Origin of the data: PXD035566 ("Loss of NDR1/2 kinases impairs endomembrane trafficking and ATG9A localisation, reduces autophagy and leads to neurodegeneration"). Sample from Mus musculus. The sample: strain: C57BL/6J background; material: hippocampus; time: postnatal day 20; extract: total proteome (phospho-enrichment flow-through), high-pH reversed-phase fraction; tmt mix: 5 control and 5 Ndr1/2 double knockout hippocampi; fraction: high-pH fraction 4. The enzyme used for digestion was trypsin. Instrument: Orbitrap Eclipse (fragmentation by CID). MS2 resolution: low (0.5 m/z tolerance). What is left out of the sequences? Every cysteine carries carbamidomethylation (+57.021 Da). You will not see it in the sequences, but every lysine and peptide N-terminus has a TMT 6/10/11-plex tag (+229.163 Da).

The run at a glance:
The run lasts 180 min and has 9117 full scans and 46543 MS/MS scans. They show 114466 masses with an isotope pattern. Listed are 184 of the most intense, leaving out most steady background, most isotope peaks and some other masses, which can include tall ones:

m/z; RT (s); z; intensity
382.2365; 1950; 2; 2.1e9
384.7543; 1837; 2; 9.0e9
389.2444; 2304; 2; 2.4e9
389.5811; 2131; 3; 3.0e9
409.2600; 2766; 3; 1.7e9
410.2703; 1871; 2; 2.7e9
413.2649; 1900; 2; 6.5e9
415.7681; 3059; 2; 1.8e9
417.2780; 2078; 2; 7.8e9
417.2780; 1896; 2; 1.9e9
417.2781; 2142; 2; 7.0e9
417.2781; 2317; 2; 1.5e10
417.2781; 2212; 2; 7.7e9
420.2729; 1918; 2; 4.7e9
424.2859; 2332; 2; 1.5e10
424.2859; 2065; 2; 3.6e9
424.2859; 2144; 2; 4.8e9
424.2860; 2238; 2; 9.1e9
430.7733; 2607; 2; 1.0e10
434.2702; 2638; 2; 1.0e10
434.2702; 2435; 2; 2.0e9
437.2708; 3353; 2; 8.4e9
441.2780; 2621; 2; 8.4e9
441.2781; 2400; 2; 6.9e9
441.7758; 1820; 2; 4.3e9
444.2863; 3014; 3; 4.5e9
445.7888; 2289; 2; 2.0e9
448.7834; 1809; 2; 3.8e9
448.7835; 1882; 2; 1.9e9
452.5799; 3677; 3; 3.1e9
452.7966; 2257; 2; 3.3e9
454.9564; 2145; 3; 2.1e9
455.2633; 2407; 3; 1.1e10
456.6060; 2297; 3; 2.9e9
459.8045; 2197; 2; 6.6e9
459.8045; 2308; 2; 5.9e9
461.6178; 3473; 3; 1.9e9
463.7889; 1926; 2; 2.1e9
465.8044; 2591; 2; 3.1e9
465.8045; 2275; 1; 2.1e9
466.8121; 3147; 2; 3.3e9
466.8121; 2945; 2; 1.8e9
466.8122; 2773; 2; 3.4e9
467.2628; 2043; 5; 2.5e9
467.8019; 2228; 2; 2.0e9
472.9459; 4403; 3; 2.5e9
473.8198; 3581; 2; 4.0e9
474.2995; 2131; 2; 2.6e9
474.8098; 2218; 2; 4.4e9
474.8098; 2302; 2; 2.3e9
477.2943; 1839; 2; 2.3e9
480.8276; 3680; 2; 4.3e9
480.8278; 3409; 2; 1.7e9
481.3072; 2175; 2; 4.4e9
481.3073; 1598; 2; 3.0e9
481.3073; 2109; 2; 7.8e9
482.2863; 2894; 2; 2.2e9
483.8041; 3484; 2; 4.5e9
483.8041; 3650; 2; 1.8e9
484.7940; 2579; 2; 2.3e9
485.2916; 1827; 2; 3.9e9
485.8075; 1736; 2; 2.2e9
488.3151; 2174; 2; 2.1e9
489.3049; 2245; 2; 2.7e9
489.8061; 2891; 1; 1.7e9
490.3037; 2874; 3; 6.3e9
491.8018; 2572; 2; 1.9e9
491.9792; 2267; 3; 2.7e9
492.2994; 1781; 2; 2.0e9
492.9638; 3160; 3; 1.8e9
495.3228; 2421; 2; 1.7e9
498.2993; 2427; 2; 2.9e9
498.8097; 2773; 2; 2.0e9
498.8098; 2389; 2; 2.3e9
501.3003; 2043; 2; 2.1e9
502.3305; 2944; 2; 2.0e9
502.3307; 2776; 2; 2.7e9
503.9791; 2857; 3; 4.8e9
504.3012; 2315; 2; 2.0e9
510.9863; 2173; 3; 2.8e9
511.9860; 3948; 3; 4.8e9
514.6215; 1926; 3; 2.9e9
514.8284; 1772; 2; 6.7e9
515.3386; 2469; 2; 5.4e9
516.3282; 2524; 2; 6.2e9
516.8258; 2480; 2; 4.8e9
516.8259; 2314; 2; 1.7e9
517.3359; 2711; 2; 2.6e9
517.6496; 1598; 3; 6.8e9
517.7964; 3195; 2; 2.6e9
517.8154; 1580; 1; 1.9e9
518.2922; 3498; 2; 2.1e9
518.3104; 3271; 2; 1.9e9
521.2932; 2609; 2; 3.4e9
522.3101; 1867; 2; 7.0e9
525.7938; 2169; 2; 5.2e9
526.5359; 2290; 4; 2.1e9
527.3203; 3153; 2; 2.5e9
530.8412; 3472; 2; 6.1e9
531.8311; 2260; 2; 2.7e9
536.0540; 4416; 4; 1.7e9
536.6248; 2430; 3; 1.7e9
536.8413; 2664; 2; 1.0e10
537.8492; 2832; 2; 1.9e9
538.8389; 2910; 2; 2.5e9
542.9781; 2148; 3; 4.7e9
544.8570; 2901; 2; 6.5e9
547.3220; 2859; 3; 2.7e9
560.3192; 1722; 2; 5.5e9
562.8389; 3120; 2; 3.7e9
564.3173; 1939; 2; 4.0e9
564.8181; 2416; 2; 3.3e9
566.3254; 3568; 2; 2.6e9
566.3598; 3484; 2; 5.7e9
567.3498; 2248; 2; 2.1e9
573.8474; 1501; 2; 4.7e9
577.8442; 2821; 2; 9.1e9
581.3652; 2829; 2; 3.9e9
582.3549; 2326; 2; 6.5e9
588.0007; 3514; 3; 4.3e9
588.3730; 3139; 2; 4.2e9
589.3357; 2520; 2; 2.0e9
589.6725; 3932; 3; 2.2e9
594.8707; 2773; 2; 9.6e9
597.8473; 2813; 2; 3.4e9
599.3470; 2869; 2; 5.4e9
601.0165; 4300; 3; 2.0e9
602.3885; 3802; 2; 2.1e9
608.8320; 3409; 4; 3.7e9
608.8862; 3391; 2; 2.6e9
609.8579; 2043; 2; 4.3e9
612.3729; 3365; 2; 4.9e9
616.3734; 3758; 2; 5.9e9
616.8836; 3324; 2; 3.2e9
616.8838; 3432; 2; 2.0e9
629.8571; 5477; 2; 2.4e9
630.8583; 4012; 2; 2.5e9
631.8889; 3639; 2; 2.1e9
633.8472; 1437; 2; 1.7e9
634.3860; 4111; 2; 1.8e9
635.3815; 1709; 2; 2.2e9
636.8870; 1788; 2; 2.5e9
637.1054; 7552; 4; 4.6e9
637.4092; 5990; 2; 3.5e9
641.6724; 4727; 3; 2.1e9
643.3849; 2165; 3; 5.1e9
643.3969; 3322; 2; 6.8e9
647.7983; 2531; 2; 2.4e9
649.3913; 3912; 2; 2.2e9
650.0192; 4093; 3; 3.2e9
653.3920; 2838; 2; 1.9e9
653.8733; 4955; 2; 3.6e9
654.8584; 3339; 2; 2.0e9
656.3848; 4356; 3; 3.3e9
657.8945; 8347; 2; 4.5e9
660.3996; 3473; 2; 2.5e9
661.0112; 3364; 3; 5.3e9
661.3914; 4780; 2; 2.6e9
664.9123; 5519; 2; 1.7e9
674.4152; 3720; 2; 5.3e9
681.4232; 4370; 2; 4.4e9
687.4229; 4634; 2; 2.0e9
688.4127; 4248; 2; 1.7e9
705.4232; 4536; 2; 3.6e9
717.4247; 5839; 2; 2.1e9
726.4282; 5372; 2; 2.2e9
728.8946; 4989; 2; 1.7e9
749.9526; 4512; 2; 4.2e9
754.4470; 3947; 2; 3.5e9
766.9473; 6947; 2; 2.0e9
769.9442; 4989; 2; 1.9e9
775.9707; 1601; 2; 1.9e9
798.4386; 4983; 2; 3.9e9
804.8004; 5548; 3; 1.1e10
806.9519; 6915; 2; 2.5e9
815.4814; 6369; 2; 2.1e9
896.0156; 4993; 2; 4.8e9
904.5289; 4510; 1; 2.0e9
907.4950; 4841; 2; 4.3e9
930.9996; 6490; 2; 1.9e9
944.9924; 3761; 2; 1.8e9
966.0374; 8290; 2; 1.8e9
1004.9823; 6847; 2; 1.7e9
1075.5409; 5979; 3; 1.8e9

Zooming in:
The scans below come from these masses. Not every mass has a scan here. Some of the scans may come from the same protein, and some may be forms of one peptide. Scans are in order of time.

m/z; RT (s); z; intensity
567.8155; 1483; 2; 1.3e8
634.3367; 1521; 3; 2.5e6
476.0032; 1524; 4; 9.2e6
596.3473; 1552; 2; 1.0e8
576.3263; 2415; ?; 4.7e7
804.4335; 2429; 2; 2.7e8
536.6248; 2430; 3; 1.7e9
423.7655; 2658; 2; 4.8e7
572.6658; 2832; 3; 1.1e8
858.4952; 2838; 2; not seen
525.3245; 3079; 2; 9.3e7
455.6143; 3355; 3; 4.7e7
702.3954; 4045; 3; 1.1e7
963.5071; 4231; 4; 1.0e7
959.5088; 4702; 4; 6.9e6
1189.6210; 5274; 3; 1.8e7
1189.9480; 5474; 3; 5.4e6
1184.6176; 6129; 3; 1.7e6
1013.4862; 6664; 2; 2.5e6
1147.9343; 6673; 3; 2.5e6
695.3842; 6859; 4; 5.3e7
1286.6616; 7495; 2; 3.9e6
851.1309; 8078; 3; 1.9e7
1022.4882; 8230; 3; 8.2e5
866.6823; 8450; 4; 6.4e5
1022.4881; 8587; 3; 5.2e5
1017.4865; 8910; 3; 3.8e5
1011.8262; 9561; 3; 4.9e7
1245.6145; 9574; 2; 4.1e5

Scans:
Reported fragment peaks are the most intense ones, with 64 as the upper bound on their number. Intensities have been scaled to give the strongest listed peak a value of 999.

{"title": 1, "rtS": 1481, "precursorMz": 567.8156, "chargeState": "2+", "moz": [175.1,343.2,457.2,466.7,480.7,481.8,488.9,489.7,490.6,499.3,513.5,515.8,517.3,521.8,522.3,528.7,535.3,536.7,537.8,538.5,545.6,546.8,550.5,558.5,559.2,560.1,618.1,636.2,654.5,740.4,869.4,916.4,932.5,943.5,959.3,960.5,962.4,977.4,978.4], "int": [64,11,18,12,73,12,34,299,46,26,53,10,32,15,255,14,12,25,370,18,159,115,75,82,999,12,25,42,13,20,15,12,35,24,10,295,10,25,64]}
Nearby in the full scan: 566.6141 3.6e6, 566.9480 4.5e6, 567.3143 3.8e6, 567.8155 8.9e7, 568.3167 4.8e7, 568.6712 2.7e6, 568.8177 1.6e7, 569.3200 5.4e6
Top candidate: LRTACER
Estimated confidence: high, 95%
From: Heat shock cognate 71 kDa protein (Hspa8, P63017) (or a close relative)
Peaks accounted for: 175.1 y1 +R | 636.2 y5 | 499.3 b2 +LR | 960.5 b6 | 480.7 b6^2+ | 517.3 y4-H2O | 618.1 y5-H2O | 943.5 b6-NH3 | 932.5 a6 | 559.2 precursor-H2O^2+

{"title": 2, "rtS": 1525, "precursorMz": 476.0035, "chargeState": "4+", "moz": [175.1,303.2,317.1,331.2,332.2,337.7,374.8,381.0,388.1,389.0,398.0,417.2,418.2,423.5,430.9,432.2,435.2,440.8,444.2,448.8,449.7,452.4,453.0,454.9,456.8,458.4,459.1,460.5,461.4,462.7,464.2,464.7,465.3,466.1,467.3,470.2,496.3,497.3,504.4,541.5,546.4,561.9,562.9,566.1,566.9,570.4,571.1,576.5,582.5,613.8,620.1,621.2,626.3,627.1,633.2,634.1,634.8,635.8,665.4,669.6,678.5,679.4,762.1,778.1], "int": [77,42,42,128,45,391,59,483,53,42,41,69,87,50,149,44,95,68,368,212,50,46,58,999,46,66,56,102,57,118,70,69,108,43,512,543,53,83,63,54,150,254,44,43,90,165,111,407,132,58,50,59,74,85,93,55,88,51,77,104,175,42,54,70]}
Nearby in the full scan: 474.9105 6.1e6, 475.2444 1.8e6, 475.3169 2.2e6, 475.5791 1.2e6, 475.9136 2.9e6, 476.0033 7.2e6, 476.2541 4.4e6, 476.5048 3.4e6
Top candidate: TSQSEETRVWHRR
Estimated confidence: very high, 99%
From: Calcium/calmodulin-dependent protein kinase type II subunit beta (Camk2b, P28652) (or a close relative)
Peaks accounted for: 175.1 y1 +R | 337.7 y7^3+ | 570.4 y8^2+ +E | 634.8 y9^2+ +E | 678.5 y10^2+ +S | 418.2 b2 +TS | 546.4 b3 +Q | 633.2 b4 +S | 576.5 b12^3+ | 303.2 a1 | 331.2 y2 or b1

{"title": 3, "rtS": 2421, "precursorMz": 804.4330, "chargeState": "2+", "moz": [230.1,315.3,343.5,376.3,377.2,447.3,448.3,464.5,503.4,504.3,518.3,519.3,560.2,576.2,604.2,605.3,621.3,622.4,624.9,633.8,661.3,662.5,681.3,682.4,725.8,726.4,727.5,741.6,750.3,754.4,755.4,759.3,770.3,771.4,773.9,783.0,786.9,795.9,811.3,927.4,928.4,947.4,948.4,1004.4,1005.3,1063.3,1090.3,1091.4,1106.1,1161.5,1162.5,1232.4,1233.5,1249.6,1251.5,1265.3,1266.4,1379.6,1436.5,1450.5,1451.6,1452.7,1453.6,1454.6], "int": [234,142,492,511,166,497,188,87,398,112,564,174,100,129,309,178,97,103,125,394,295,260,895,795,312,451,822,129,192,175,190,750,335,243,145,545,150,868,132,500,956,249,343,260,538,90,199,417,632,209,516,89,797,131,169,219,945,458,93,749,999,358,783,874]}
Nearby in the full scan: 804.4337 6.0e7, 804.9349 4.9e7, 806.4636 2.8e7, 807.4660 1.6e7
Top candidate: LCTGHEYAAK
Estimated confidence: very high, 99%
From: Calcium/calmodulin-dependent protein kinase type II subunit beta (Camk2b, P28652)
Peaks accounted for: 376.3 y1 +K | 447.3 y2 +A | 518.3 y3 +A | 681.3 y4 +Y | 947.4 y6 +HE | 1004.4 y7 +G | 633.8 y9^2+ +CT | 343.5 b1 +L | 503.4 b2 +C | 604.2 b3 +T | 661.3 b4 +G | 927.4 b6 +HE | 464.5 b6^2+ | 1090.3 b7 +Y | 1161.5 b8 +A | 1232.4 b9 +A | 315.3 a1 | 576.2 a3 | 377.2 y1 isotope | 448.3 y2 isotope | 504.3 b2 isotope | 519.3 y3 isotope

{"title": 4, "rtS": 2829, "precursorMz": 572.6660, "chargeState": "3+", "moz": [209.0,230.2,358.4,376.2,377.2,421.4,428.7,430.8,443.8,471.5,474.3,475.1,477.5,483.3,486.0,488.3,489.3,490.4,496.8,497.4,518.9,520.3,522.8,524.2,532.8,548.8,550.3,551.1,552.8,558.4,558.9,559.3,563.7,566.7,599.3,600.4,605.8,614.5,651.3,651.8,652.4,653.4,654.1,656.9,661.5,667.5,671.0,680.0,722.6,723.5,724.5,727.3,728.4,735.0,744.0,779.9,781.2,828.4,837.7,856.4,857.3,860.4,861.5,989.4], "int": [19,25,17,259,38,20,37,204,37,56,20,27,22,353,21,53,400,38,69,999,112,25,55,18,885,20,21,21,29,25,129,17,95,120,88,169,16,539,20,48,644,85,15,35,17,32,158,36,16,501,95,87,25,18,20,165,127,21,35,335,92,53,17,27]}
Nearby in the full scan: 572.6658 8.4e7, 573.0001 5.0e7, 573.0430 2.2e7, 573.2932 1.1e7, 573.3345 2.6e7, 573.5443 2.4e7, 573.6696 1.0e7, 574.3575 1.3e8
Top candidate: QLQQEHAYLK
Estimated confidence: very high, 99%
From: Misshapen-like kinase 1 (Mink1, Q9JM52)
Peaks accounted for: 376.2 y1 +K | 489.3 y2 +L | 652.4 y3 +Y | 723.5 y4 +A | 860.4 y5 +H | 430.8 y5^2+ | 989.4 y6 +E | 680.0 y9^2+ +LQQ | 599.3 b3 +QLQ | 727.3 b4 +Q | 856.4 b5 +E | 428.7 b5^2+ | 497.4 b6^2+ +H | 532.8 b7^2+ +A | 614.5 b8^2+ +Y | 550.3 y7-H2O^2+ | 488.3 b6-H2O^2+ | 671.0 b9^2+ or y9-H2O^2+ | 566.7 precursor-H2O^3+ | 377.2 y1 isotope | 490.4 y2 isotope | 653.4 y3 isotope | 724.5 y4 isotope | 728.4 b4 isotope | 857.3 b5 isotope | 861.5 y5 isotope

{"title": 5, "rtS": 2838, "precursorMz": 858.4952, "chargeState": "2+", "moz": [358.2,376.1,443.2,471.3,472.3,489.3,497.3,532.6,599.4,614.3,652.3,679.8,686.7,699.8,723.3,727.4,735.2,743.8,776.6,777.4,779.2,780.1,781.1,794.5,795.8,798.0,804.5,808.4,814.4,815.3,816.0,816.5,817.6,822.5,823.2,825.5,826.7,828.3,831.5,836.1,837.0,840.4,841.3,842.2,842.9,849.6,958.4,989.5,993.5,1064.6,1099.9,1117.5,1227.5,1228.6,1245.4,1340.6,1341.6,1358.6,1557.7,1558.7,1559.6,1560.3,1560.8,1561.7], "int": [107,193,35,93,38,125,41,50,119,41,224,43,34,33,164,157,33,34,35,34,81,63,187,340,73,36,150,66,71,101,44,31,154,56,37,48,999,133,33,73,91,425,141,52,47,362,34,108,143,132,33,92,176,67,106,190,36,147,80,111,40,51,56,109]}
The same neutral mass as scan 4, in a different charge state and at about the same time. Shared peaks include scan 4's b3, b4, y1, y2, y3, y4, y6 and y9^2+.
Top candidate: QLQQEHAYLK
Estimated confidence: very high, 99%
From: Misshapen-like kinase 1 (Mink1, Q9JM52)
Peaks accounted for: 376.1 y1 +K | 489.3 y2 +L | 652.3 y3 +Y | 723.3 y4 +A | 989.5 y6 +EH | 1117.5 y7 +Q | 1245.4 y8 +Q | 1358.6 y9 +L | 679.8 y9^2+ | 358.2 b1 +Q | 471.3 b2 +L | 599.4 b3 +Q | 727.4 b4 +Q | 993.5 b6 +EH | 1064.6 b7 +A | 1227.5 b8 +Y | 1340.6 b9 +L | 443.2 a2 | 828.3 a5 | 849.6 precursor-H2O^2+

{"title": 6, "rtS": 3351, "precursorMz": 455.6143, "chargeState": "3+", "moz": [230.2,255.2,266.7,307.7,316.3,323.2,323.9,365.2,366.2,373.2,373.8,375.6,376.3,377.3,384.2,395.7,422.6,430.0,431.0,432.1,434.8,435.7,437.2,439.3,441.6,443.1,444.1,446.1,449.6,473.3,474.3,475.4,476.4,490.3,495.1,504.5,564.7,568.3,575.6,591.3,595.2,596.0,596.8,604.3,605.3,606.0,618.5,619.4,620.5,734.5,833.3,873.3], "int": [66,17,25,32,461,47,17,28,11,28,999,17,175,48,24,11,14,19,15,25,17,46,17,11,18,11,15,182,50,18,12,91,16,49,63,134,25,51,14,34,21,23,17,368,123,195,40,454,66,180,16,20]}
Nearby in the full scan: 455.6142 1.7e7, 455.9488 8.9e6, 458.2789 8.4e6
Top candidate: FIEDRVK
Estimated confidence: very high, 99%
From: T-complex protein 1 subunit zeta (Cct6a, P80317)
Peaks accounted for: 376.3 y1 +K | 475.4 y2 +V | 316.3 y3^2+ +R | 373.8 y4^2+ +D | 377.3 b1 +F | 490.3 b2 +I | 619.4 b3 +E | 734.5 b4 +D | 446.1 b5^2+ +R | 591.3 a3 | 449.6 precursor-H2O^3+ | 476.4 y2 isotope | 620.5 b3 isotope

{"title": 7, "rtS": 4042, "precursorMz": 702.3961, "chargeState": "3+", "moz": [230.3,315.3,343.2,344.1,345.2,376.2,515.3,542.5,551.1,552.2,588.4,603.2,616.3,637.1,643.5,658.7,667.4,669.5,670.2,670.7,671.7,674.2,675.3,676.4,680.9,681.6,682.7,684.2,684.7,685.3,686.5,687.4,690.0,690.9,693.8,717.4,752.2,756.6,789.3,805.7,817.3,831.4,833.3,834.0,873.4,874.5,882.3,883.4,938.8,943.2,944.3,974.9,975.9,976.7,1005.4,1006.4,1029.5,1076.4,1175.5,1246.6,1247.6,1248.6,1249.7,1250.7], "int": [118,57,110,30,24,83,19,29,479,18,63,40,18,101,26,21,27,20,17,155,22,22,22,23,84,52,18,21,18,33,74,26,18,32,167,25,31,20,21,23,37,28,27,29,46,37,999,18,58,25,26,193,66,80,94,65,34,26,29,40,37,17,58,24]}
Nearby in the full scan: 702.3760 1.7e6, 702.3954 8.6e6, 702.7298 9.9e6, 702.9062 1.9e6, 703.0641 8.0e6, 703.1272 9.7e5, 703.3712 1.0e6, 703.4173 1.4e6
Top candidate: LPYTEGDAQQLQRK
Estimated confidence: high, 90%
From: Rap1 GTPase-activating protein 1 (Rap1gap, A2ALS5)
Peaks accounted for: 376.2 y1 +K | 1029.5 y6 | 551.1 y7^2+ +A | 637.1 y9^2+ +GD | 882.3 y13^2+ | 343.2 b1 +L | 1005.4 b7 | 1076.4 b8 +A | 315.3 a1 | 1006.4 b7 isotope

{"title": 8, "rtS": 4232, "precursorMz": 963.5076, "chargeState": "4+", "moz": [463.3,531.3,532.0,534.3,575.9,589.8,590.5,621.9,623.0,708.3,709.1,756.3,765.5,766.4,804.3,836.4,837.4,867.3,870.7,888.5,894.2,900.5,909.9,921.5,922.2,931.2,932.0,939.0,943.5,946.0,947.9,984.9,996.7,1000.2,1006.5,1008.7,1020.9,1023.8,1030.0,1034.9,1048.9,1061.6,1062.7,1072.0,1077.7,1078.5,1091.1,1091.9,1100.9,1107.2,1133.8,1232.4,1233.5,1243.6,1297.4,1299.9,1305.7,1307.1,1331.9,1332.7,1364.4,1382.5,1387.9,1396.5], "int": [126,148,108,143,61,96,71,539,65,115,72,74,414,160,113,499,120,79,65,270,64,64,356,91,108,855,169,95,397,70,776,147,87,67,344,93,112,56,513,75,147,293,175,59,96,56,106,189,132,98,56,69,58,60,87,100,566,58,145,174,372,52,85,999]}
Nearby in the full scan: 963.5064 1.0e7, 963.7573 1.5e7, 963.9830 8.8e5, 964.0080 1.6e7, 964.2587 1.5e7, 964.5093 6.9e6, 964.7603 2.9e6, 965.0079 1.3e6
Top candidate: QRLQVM(+15.99)IQPSEDIVRPENGPEQPQAGSSASK
Estimated confidence: high, 90%
From: Sodium- and chloride-dependent GABA transporter 1 (Slc6a1, P31648)
Peaks accounted for: 463.3 y2 +SK | 534.3 y3 +A | 708.3 y5 +SS | 765.5 y6 +G | 836.4 y7 +A | 1061.6 y9 +PQ | 531.3 y9^2+ | 984.9 y17^2+ | 1034.9 y18^2+ +V | 1091.1 y19^2+ +I | 870.7 y23^3+ | 621.9 b8^2+ | 1331.9 b21^2+ | 888.5 b21^3+ | 931.2 b22^3+ +Q | 1030.0 b25^3+ +PQA | 1048.9 b26^3+ +G | 1077.7 b27^3+ +S | 766.4 y6 isotope | 837.4 y7 isotope | 1062.7 y9 isotope

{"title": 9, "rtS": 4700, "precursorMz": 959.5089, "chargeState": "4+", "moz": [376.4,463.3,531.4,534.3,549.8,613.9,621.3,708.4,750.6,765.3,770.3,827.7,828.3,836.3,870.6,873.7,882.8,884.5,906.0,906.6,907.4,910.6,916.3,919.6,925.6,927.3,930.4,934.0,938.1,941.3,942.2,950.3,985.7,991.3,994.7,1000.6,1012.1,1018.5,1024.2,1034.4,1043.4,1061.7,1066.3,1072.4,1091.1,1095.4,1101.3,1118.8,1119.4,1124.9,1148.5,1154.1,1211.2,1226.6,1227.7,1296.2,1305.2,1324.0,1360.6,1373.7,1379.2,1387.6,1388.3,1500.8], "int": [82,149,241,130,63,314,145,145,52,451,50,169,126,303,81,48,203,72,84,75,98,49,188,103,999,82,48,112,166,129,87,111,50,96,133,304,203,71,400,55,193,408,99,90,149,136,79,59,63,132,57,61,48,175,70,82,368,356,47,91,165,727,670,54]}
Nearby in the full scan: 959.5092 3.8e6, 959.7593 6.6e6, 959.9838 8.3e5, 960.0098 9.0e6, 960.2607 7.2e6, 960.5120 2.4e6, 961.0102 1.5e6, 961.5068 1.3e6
Compared with scan 8, this peptide measures about 15.99 Da lighter. Shared peaks include scan 8's y5, y6, y7, y9, y9^2+, y18^2+, y19^2+ and y23^3+. Moved by the same mass, divided by the ion's charge: that scan's b8^2+ to 613.9, b21^2+ to 1324.0, b22^3+ to 925.6, b25^3+ to 1024.2, b27^3+ to 1072.4.
Top candidate: QRLQVMIQPSEDIVRPENGPEQPQAGSSASK
Estimated confidence: very high, 99%
From: Sodium- and chloride-dependent GABA transporter 1 (Slc6a1, P31648)
Peaks accounted for: 376.4 y1 +K | 463.3 y2 +S | 534.3 y3 +A | 621.3 y4 +S | 708.4 y5 +S | 765.3 y6 +G | 836.3 y7 +A | 1061.7 y9 +PQ | 531.4 y9^2+ | 1034.4 y18^2+ | 1091.1 y19^2+ +I | 1148.5 y20^2+ +D | 1305.2 y23^2+ +PSE | 870.6 y23^3+ | 985.7 b6 | 549.8 b7^2+ +I | 1226.6 b8 +Q | 613.9 b8^2+ | 770.3 b11^2+ +PSE | 828.3 b12^2+ +D | 884.5 b13^2+ +I | 934.0 b14^2+ +V | 1012.1 b15^2+ +R | 750.6 b17^3+ +PE | 1324.0 b21^2+ | 1387.6 b22^2+ +Q | 925.6 b22^3+ | 1000.6 b24^3+ +PQ | 1024.2 b25^3+ +A | 1072.4 b27^3+ +GS | 1296.2 y23-H2O^2+ | 907.4 y16^2+ or y24-H2O^3+ | 994.7 y26^3+ or b24-H2O^3+ | 1043.4 b26^3+ or y9-H2O | 1124.9 b17^2+ or b29^3+ | 1379.2 b22-NH3^2+ or b22-H2O^2+ | 1227.7 b8 isotope

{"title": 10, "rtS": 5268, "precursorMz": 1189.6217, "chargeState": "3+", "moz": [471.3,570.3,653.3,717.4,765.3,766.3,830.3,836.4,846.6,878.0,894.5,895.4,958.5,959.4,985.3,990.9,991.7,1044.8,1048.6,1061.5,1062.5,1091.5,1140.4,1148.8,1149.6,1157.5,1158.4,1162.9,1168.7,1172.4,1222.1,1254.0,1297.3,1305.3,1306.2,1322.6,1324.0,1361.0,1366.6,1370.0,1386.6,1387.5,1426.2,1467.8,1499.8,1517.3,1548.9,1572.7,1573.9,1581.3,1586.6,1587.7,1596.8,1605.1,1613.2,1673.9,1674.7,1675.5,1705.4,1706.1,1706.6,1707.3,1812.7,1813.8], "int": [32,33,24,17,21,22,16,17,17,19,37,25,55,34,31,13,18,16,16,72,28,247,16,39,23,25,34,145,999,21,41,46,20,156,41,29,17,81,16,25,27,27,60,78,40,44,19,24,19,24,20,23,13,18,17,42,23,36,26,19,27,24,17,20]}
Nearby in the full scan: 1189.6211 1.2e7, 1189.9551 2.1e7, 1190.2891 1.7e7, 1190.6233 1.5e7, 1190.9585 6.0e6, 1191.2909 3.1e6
Compared with scan 8, this peptide measures about 284.16 Da lighter. Shared peaks include that scan's y6, y7, y9 and y19^2+.
Top candidate: LQVM(+15.99)IQPSEDIVRPENGPEQPQAGSSASK
Estimated confidence: very high, 99%
From: Sodium- and chloride-dependent GABA transporter 1 (Slc6a1, P31648)
Peaks accounted for: 765.3 y6 | 836.4 y7 +A | 1061.5 y9 +PQ | 1091.5 y19^2+ | 1148.8 y20^2+ +D | 1305.3 y23^2+ +PSE | 1426.2 y25^2+ +IQ | 471.3 b2 +LQ | 570.3 b3 +V | 717.4 b4 +M(+15.99) | 958.5 b6 +IQ | 1386.6 b10 | 1499.8 b11 +I | 1517.3 b26^2+ | 1361.0 y24-NH3^2+ | 959.4 b6 isotope | 1062.5 y9 isotope | 1387.5 b10 isotope

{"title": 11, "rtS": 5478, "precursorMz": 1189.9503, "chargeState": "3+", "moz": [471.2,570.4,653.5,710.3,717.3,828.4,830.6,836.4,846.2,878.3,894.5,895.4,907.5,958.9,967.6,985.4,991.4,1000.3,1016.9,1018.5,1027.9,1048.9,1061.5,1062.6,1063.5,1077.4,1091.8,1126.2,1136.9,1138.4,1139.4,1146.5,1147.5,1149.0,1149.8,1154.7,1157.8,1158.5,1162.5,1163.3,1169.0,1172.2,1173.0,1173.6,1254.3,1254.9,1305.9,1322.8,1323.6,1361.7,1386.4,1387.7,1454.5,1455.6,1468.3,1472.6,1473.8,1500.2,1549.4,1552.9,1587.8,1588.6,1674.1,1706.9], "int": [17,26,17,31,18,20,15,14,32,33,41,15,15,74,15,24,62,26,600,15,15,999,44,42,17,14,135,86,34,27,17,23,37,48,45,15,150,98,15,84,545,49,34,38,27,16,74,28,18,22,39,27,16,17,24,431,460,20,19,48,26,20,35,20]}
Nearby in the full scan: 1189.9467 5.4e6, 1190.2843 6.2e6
Compared with scan 10, the neutral mass is about 0.99 Da heavier. Shared peaks include that scan's b3, b10, y9, y19^2+ and y20^2+.
Top candidate: LQVM(+15.99)IQPSEDIVRPEN(+0.98)GPEQPQAGSSASK
Estimated confidence: high, 95%
From: Sodium- and chloride-dependent GABA transporter 1 (Slc6a1, P31648)
Peaks accounted for: 1061.5 y9 | 1472.6 y13 | 985.4 y17^2+ | 1091.8 y19^2+ +IV | 1149.0 y20^2+ +D | 1000.3 y26^3+ | 570.4 b3 +LQV | 1386.4 b10 | 1048.9 b16^2+ | 1254.3 b20^2+ | 1473.8 b25^2+

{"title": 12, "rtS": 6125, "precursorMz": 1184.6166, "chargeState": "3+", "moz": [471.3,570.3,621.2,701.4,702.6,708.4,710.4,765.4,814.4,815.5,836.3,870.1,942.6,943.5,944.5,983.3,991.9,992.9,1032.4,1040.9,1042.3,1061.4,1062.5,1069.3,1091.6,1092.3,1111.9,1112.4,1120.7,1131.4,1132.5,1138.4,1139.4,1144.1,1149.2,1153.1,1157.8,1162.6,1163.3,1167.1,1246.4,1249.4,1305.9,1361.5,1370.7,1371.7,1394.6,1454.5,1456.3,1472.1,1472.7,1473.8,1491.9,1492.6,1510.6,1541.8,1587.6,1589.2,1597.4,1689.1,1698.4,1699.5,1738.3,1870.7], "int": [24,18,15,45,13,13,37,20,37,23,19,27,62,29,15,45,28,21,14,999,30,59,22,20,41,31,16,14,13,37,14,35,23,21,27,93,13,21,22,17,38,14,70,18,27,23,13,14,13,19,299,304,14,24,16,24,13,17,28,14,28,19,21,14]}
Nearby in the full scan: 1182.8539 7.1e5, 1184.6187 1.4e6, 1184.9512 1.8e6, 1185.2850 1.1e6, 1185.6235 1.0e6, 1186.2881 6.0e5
Compared with scan 11, this peptide measures about 16.00 Da lighter. The peaks in common include that scan's b3, y9, y13, y19^2+ and y20^2+. Moved by the same mass, divided by the ion's charge: that scan's b10 to 1370.7, b16^2+ to 1040.9, b20^2+ to 1246.4.
Top candidate: LQVMIQPSEDIVRPEN(+0.98)GPEQPQAGSSASK
Estimated confidence: high, 95%
From: Sodium- and chloride-dependent GABA transporter 1 (Slc6a1, P31648)
Peaks accounted for: 765.4 y6 | 1061.4 y9 +PQA | 1472.7 y13 | 1091.6 y19^2+ | 1149.2 y20^2+ +D | 1305.9 y23^2+ +PSE | 471.3 b2 +LQ | 570.3 b3 +V | 701.4 b4 +M | 814.4 b5 +I | 942.6 b6 +Q | 1370.7 b10 | 870.1 b13^2+ +IVR | 983.3 b15^2+ +PE | 1040.9 b16^2+ +N(+0.98) | 1246.4 b20^2+ | 702.6 b4 isotope | 815.5 b5 isotope | 943.5 b6 isotope | 1062.5 y9 isotope | 1371.7 b10 isotope | 1473.8 y13 isotope

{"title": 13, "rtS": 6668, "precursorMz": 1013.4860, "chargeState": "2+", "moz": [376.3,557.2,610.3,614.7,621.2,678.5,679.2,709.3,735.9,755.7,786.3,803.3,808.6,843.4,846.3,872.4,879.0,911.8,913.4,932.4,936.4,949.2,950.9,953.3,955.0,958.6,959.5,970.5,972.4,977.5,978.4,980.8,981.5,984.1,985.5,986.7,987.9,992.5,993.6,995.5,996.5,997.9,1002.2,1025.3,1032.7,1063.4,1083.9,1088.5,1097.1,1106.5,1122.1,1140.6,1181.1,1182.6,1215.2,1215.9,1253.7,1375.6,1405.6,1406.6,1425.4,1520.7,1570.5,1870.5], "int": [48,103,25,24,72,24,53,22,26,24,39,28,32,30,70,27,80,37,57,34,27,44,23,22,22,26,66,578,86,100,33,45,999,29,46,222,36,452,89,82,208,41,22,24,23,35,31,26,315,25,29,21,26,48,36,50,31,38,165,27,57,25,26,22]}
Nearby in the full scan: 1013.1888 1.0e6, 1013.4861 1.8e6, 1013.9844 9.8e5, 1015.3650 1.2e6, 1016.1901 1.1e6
Top candidate: M(+15.99)EN(+0.98)GSGGGGFFESFK
Estimated confidence: moderate, 70%
Could also be: something unlisted, very low, 30%
From: Rap1 GTPase-activating protein 1 (Rap1gap, A2ALS5), if the peptide is right
Peaks accounted for: 376.3 y1 +K | 610.3 y3 +SF | 1405.6 y12 | 1520.7 y13 +N(+0.98) | 621.2 b3 +M(+15.99)EN(+0.98) | 936.4 b8 | 1140.6 b10 +GF | 1406.6 y12 isotope

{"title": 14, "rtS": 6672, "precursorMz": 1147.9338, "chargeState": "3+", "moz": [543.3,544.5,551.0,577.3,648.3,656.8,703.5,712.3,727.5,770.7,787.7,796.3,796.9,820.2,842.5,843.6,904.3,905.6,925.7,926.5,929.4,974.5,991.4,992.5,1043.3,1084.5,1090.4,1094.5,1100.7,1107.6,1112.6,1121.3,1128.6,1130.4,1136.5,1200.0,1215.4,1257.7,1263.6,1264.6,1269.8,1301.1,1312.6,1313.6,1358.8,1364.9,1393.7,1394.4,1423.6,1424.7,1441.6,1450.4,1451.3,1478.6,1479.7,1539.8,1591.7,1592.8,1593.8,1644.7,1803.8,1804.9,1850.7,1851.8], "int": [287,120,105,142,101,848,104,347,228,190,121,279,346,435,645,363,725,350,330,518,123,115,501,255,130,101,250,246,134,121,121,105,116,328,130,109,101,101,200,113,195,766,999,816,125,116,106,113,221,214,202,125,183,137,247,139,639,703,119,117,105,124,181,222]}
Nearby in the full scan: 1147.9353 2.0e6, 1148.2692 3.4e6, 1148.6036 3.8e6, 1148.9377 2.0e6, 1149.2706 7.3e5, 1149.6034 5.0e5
Top candidate: SLLLADSNGYTNLPDVVQPSHSPTENSK
Estimated confidence: very high, 99%
From: Misshapen-like kinase 1 (Mink1, Q9JM52)
Peaks accounted for: 577.3 y3 +NSK | 904.3 y6 +PTE | 991.4 y7 +S | 1128.6 y8 +H | 1215.4 y9 +S | 1312.6 y10 +P | 656.8 y10^2+ | 1539.8 y12 +VQ | 1850.7 y15 +PDV | 925.7 y15^2+ | 1090.4 y18^2+ +TNL | 1200.0 y20^2+ +GY | 1301.1 y22^2+ +SN | 1393.7 y24^2+ +AD | 1450.4 y25^2+ +L | 543.3 b3 +SLL | 727.5 b5 +LA | 842.5 b6 +D | 929.4 b7 +S | 1100.7 b9 +NG | 1263.6 b10 +Y | 1478.6 b12 +TN | 1591.7 b13 +L | 1803.8 b15 +PD | 1269.8 b22^2+ | 974.5 y7-NH3 | 1423.6 y11-NH3 | 544.5 b3 isotope | 843.6 b6 isotope | 992.5 y7 isotope | 1264.6 b10 isotope | 1313.6 y10 isotope | 1424.7 y11-NH3 isotope | 1592.8 b13 isotope | 1804.9 b15 isotope | 1851.8 y15 isotope

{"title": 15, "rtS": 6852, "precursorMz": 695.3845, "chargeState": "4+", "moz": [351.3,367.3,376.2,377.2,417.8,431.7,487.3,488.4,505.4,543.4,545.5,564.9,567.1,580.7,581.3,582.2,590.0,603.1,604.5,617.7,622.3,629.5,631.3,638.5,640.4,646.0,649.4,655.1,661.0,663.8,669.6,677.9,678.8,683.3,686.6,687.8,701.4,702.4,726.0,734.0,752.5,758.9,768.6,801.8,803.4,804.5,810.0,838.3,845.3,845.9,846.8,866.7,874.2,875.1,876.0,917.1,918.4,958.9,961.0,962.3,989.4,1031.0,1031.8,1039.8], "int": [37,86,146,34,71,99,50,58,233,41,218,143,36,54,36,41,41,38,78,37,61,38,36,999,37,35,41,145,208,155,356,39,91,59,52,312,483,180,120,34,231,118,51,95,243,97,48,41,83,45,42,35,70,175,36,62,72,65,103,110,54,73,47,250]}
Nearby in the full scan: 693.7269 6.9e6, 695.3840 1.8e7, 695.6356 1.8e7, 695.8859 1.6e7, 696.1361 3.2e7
Top candidate: ARFEELNADLFRGTLDPVEK
Estimated confidence: very high, 99%
From: Heat shock cognate 71 kDa protein (Hspa8, P63017)
Peaks accounted for: 376.2 y1 +K | 505.4 y2 +E | 701.4 y4 +PV | 752.5 y11^2+ | 810.0 y12^2+ +D | 367.3 b4^2+ | 431.7 b5^2+ +E | 545.5 b7^2+ +LN | 638.5 b9^2+ +AD | 564.9 b12^3+ +LFR | 875.1 b13^2+ +G | 655.1 b15^3+ +TL | 1039.8 b16^2+ +D | 758.9 b18^3+ +PV | 487.3 y2-H2O | 726.0 y17^3+ or b17^3+ | 845.3 y13^2+ or b5-NH3 | 377.2 y1 isotope | 702.4 y4 isotope

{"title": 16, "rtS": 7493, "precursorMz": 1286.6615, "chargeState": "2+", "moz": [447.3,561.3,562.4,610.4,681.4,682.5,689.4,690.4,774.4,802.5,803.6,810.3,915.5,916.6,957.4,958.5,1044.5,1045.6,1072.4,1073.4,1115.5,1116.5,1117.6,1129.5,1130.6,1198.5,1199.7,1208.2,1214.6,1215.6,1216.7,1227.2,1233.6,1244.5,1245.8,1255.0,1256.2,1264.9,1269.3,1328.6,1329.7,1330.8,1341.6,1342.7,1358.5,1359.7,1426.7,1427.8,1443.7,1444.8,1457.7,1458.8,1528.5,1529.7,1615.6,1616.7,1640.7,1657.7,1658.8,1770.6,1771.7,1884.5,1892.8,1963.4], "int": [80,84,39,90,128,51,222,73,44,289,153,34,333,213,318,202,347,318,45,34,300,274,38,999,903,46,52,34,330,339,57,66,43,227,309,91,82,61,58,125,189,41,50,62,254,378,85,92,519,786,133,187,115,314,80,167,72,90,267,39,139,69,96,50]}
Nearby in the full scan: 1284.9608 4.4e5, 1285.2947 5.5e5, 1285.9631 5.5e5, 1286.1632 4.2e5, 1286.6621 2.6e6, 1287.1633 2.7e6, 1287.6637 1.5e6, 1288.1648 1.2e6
Top candidate: TTEQLIEAVNN(+0.98)GDFEAYAK
Estimated confidence: very high, 99%
From: Calcium/calmodulin-dependent protein kinase type II subunit beta (Camk2b, P28652)
Peaks accounted for: 447.3 y2 +AK | 610.4 y3 +Y | 681.4 y4 +A | 810.3 y5 +E | 957.4 y6 +F | 1072.4 y7 +D | 1129.5 y8 +G | 1244.5 y9 +N(+0.98) | 1358.5 y10 +N | 1457.7 y11 +V | 1528.5 y12 +A | 1657.7 y13 +E | 561.3 b3 +TTE | 689.4 b4 +Q | 802.5 b5 +L | 915.5 b6 +I | 1044.5 b7 +E | 1115.5 b8 +A | 1214.6 b9 +V | 1328.6 b10 +N | 1443.7 b11 +N(+0.98) | 1615.6 b13 +GD | 1341.6 y10-NH3 | 1640.7 y13-NH3 | 1426.7 b11-NH3 | 774.4 a5 | 562.4 b3 isotope | 682.5 y4 isotope | 690.4 b4 isotope | 803.6 b5 isotope | 916.6 b6 isotope | 958.5 y6 isotope | 1073.4 y7 isotope | 1130.6 y8 isotope | 1427.8 b11-NH3 isotope

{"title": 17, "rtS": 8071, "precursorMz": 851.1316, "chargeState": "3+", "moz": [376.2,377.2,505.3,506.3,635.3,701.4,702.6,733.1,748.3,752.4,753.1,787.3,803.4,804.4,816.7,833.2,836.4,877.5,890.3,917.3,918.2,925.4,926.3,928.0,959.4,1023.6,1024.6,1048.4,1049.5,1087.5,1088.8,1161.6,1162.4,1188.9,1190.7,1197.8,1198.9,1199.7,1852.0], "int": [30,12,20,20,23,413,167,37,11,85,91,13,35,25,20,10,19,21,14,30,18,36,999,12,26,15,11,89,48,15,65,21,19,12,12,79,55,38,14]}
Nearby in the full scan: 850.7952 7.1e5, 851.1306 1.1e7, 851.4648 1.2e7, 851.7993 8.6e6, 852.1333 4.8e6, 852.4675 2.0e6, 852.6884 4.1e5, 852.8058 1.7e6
Relative to scan 15, the neutral mass is about 227.14 Da lighter. Shared peaks include scan 15's y1, y2 and y4. Shifted by that mass, divided by the ion's charge: scan 15's b16^2+ to 926.3 (b14^2+ here).
Top candidate: FEELNADLFRGTLDPVEK
Estimated confidence: very high, 99%
From: Heat shock cognate 71 kDa protein (Hspa8, P63017)
Peaks accounted for: 376.2 y1 +K | 505.3 y2 +E | 701.4 y4 +PV | 959.4 y15^2+ | 506.3 b2 +FE | 635.3 b3 +E | 1048.4 b7 | 1161.6 b8 +L | 733.1 b10^2+ +FR | 926.3 b14^2+ | 1088.8 b17^2+ +PVE | 752.4 y11^2+ or b11-H2O^2+ | 702.6 y4 isotope | 1049.5 b7 isotope

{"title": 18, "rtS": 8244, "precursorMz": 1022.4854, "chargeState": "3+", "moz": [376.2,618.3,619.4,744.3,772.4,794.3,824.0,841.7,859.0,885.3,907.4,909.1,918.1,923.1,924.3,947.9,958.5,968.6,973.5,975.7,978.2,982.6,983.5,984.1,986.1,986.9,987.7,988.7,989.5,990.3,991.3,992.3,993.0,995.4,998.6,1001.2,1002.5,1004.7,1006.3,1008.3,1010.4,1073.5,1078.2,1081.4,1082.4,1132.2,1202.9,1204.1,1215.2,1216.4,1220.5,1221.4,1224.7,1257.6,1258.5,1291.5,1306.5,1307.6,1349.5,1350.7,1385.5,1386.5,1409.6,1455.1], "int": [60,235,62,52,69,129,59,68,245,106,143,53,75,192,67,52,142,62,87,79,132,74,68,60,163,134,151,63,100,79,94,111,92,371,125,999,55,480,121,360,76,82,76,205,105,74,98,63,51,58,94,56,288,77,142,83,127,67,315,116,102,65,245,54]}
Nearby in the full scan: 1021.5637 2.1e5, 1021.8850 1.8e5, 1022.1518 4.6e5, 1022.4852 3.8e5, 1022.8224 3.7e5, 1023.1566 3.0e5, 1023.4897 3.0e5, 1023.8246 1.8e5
Top candidate: ICDPGLTSFEPEALGNLVEGM(+31.99)DFHR
Estimated confidence: very low, 35%
Could also be: something unlisted, moderate, 65%
From: Calcium/calmodulin-dependent protein kinase type II subunit beta (Camk2b, P28652), if the peptide is right
Peaks accounted for: 794.3 y6 | 923.1 y7 +E | 1306.5 y11 | 859.0 y15^2+ | 1224.7 y22^2+ | 618.3 b3 +ICD | 772.4 b5 +PG | 885.3 b6 +L | 1073.5 b8 +TS | 1220.5 b9 +F | 1349.5 b10 +E | 824.0 b13^2+ +PEA | 909.1 b15^2+ +LG | 744.3 a5 | 619.4 b3 isotope | 924.3 y7 isotope | 1221.4 b9 isotope | 1307.6 y11 isotope | 1350.7 b10 isotope

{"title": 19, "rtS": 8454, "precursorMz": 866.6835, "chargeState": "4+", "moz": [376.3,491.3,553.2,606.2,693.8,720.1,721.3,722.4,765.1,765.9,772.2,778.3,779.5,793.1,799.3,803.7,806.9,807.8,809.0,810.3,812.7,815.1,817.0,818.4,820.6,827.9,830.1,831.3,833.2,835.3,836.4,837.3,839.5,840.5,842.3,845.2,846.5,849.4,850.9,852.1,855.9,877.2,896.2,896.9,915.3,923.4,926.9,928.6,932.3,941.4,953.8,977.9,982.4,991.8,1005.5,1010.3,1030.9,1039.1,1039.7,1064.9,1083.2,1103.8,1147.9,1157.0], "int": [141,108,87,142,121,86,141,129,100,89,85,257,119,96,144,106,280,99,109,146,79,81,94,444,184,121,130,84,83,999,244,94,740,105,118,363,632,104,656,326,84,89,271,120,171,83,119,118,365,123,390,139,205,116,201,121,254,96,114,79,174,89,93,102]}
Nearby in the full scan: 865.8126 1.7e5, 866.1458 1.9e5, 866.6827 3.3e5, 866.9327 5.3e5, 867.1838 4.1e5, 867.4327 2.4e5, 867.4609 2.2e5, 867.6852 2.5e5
Top candidate: AALLETLYEELHIHSQSM(+15.99)M(+15.99)GLGGDDDK
Estimated confidence: very high, 99%
From: Rap1 GTPase-activating protein 1 (Rap1gap, A2ALS5)
Peaks accounted for: 376.3 y1 +K | 491.3 y2 +D | 606.2 y3 +D | 721.3 y4 +D | 778.3 y5 +G | 835.3 y6 +G | 1005.5 y8 +GL | 926.9 y15^2+ | 806.9 b12^2+ | 932.3 b14^2+ +IH | 1039.7 b16^2+ +SQ | 1083.2 b17^2+ +S | 1157.0 b18^2+ +M(+15.99) | 839.5 b20^3+ +M(+15.99)G | 953.8 b24^3+ | 818.4 y6-NH3 | 836.4 y6 isotope

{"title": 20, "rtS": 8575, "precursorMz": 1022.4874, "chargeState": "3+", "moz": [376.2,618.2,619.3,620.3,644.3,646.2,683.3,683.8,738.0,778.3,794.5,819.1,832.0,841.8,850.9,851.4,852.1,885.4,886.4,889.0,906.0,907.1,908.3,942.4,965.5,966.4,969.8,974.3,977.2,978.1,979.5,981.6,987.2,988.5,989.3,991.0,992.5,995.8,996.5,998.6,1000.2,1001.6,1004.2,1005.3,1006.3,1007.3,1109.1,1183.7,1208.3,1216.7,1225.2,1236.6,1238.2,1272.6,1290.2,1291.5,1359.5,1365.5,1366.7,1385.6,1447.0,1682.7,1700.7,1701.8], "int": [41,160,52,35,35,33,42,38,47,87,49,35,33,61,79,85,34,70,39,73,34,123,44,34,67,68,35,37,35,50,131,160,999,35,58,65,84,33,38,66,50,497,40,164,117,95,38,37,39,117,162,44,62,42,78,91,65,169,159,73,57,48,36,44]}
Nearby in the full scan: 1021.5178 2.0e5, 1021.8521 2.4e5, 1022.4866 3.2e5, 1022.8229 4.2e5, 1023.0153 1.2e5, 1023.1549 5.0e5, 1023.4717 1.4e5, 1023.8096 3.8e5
Top candidate: no confident match

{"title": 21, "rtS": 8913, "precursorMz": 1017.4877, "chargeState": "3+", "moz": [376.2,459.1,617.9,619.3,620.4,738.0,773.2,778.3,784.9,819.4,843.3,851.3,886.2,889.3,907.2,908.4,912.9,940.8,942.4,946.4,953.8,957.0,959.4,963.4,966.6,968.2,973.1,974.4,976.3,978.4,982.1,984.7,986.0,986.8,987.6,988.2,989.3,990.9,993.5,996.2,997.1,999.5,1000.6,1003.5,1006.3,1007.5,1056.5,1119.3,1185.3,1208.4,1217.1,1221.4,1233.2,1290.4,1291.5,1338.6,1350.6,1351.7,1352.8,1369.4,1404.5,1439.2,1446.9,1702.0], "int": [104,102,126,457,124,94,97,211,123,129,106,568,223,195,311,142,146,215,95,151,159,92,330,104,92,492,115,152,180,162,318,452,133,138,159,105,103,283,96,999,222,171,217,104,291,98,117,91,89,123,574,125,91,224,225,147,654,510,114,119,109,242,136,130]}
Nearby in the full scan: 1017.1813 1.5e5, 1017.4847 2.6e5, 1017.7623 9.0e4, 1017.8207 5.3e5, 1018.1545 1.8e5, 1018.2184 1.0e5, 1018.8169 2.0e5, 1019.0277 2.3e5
Top candidate: no peptide assigned

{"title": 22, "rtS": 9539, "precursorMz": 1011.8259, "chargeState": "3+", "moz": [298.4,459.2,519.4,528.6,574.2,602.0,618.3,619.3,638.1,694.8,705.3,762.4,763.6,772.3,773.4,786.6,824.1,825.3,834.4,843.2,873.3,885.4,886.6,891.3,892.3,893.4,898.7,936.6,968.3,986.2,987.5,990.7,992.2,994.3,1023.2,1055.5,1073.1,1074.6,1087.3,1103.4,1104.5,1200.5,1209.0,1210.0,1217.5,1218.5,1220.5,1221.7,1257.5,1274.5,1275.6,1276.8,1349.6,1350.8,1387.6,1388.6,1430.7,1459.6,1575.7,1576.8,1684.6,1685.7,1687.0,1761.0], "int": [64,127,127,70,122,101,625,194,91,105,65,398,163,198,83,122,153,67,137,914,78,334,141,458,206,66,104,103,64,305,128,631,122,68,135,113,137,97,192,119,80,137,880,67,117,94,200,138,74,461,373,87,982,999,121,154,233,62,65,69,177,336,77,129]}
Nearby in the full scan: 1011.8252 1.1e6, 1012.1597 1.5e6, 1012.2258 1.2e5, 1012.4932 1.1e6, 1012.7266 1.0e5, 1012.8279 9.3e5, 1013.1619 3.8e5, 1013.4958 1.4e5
Top candidate: ICDPGLTSFEPEALGNLVEGMDFHR
Estimated confidence: very high, 99%
From: Calcium/calmodulin-dependent protein kinase type II subunit beta (Camk2b, P28652)
Peaks accounted for: 459.2 y3 +FHR | 574.2 y4 +D | 705.3 y5 +M | 762.4 y6 +G | 891.3 y7 +E | 1103.4 y9 +LV | 1217.5 y10 +N | 1274.5 y11 +G | 1387.6 y12 +L | 694.8 y12^2+ | 1684.6 y15 +PEA | 843.2 y15^2+ | 1209.0 y22^2+ | 618.3 b3 +ICD | 772.3 b5 +PG | 885.4 b6 +L | 1220.5 b9 +TSF | 1349.6 b10 +E | 1575.7 b12 +PE | 824.1 b13^2+ +A | 1430.7 b24^2+ | 873.3 y7-H2O | 1200.5 y10-NH3 | 1055.5 b8-H2O | 619.3 b3 isotope | 773.4 b5 isotope | 886.6 b6 isotope | 892.3 y7 isotope | 1104.5 y9 isotope | 1218.5 y10 isotope | 1221.7 b9 isotope | 1275.6 y11 isotope | 1350.8 b10 isotope | 1576.8 b12 isotope

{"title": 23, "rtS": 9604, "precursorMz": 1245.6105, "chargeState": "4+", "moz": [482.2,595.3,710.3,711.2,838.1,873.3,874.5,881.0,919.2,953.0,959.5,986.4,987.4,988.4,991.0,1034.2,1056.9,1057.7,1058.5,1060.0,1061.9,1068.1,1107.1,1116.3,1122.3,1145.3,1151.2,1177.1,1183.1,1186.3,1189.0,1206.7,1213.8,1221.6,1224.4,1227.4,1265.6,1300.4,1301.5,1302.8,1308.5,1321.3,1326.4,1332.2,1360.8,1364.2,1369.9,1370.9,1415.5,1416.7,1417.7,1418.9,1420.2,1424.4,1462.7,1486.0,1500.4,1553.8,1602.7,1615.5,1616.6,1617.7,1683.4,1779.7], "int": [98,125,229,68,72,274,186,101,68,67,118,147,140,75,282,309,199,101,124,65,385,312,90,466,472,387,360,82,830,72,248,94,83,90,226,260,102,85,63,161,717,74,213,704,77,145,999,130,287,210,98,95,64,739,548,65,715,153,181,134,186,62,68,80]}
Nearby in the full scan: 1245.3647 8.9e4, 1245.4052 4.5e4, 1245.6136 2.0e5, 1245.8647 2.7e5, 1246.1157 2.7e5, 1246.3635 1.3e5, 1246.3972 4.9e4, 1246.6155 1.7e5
Top candidate: no peptide assigned

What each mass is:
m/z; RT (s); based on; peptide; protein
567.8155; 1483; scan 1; LRTACER; Hspa8 (or a close relative)
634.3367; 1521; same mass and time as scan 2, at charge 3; TSQSEETRVWHRR; Camk2b (or a close relative)
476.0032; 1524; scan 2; TSQSEETRVWHRR; Camk2b (or a close relative)
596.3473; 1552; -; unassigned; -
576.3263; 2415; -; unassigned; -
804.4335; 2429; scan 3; LCTGHEYAAK; Camk2b
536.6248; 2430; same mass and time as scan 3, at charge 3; LCTGHEYAAK; Camk2b
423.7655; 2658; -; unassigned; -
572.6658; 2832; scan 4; QLQQEHAYLK; Mink1
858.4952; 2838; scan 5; QLQQEHAYLK; Mink1
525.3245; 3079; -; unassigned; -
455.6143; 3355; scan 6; FIEDRVK; Cct6a
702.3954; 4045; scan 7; LPYTEGDAQQLQRK; Rap1gap
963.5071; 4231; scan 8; QRLQVM(+15.99)IQPSEDIVRPENGPEQPQAGSSASK; Slc6a1
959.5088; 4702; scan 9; QRLQVMIQPSEDIVRPENGPEQPQAGSSASK; Slc6a1
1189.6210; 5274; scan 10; LQVM(+15.99)IQPSEDIVRPENGPEQPQAGSSASK; Slc6a1
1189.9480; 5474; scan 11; LQVM(+15.99)IQPSEDIVRPEN(+0.98)GPEQPQAGSSASK; Slc6a1
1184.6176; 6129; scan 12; LQVMIQPSEDIVRPEN(+0.98)GPEQPQAGSSASK; Slc6a1
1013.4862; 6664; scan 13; M(+15.99)EN(+0.98)GSGGGGFFESFK (uncertain); Rap1gap, if the peptide is right
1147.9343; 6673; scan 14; SLLLADSNGYTNLPDVVQPSHSPTENSK; Mink1
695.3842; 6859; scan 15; ARFEELNADLFRGTLDPVEK; Hspa8
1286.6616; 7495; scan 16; TTEQLIEAVNN(+0.98)GDFEAYAK; Camk2b
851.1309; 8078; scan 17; FEELNADLFRGTLDPVEK; Hspa8
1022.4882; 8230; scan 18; ICDPGLTSFEPEALGNLVEGM(+31.99)DFHR (only a guess); Camk2b, if the peptide is right
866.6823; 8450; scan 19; AALLETLYEELHIHSQSM(+15.99)M(+15.99)GLGGDDDK; Rap1gap
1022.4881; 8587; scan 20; unassigned; -
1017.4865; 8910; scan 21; unassigned; -
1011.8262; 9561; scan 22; ICDPGLTSFEPEALGNLVEGMDFHR; Camk2b
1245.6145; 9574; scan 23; unassigned; -

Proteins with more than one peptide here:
- Scans 1, 15 and 17: 3 peptides of Heat shock cognate 71 kDa protein (Hspa8, P63017). These scans cover residues 263-269 and 300-319 of its 646 residues. 1 of the peptides could also come from a close relative.
- Scans 2, 3, 16 and 22: 4 peptides of Calcium/calmodulin-dependent protein kinase type II subunit beta (Camk2b, P28652). These scans cover residues 34-43, 417-460 and 510-522 of its 542 residues. 1 of the peptides could also come from a close relative. Scan 18 may belong here too.
- Scans 4, 5 and 14: 2 peptides of Misshapen-like kinase 1 (Mink1, Q9JM52). These scans cover residues 468-477 and 873-900 of its 1308 residues.
- Scans 7 and 19: 2 peptides of Rap1 GTPase-activating protein 1 (Rap1gap, A2ALS5). These scans cover residues 272-285 and 391-417 of its 663 residues. Scan 13 may belong here too.
- Scans 8, 9, 10, 11 and 12: 2 peptides of Sodium- and chloride-dependent GABA transporter 1 (Slc6a1, P31648). These scans cover residues 565-595 of its 599 residues.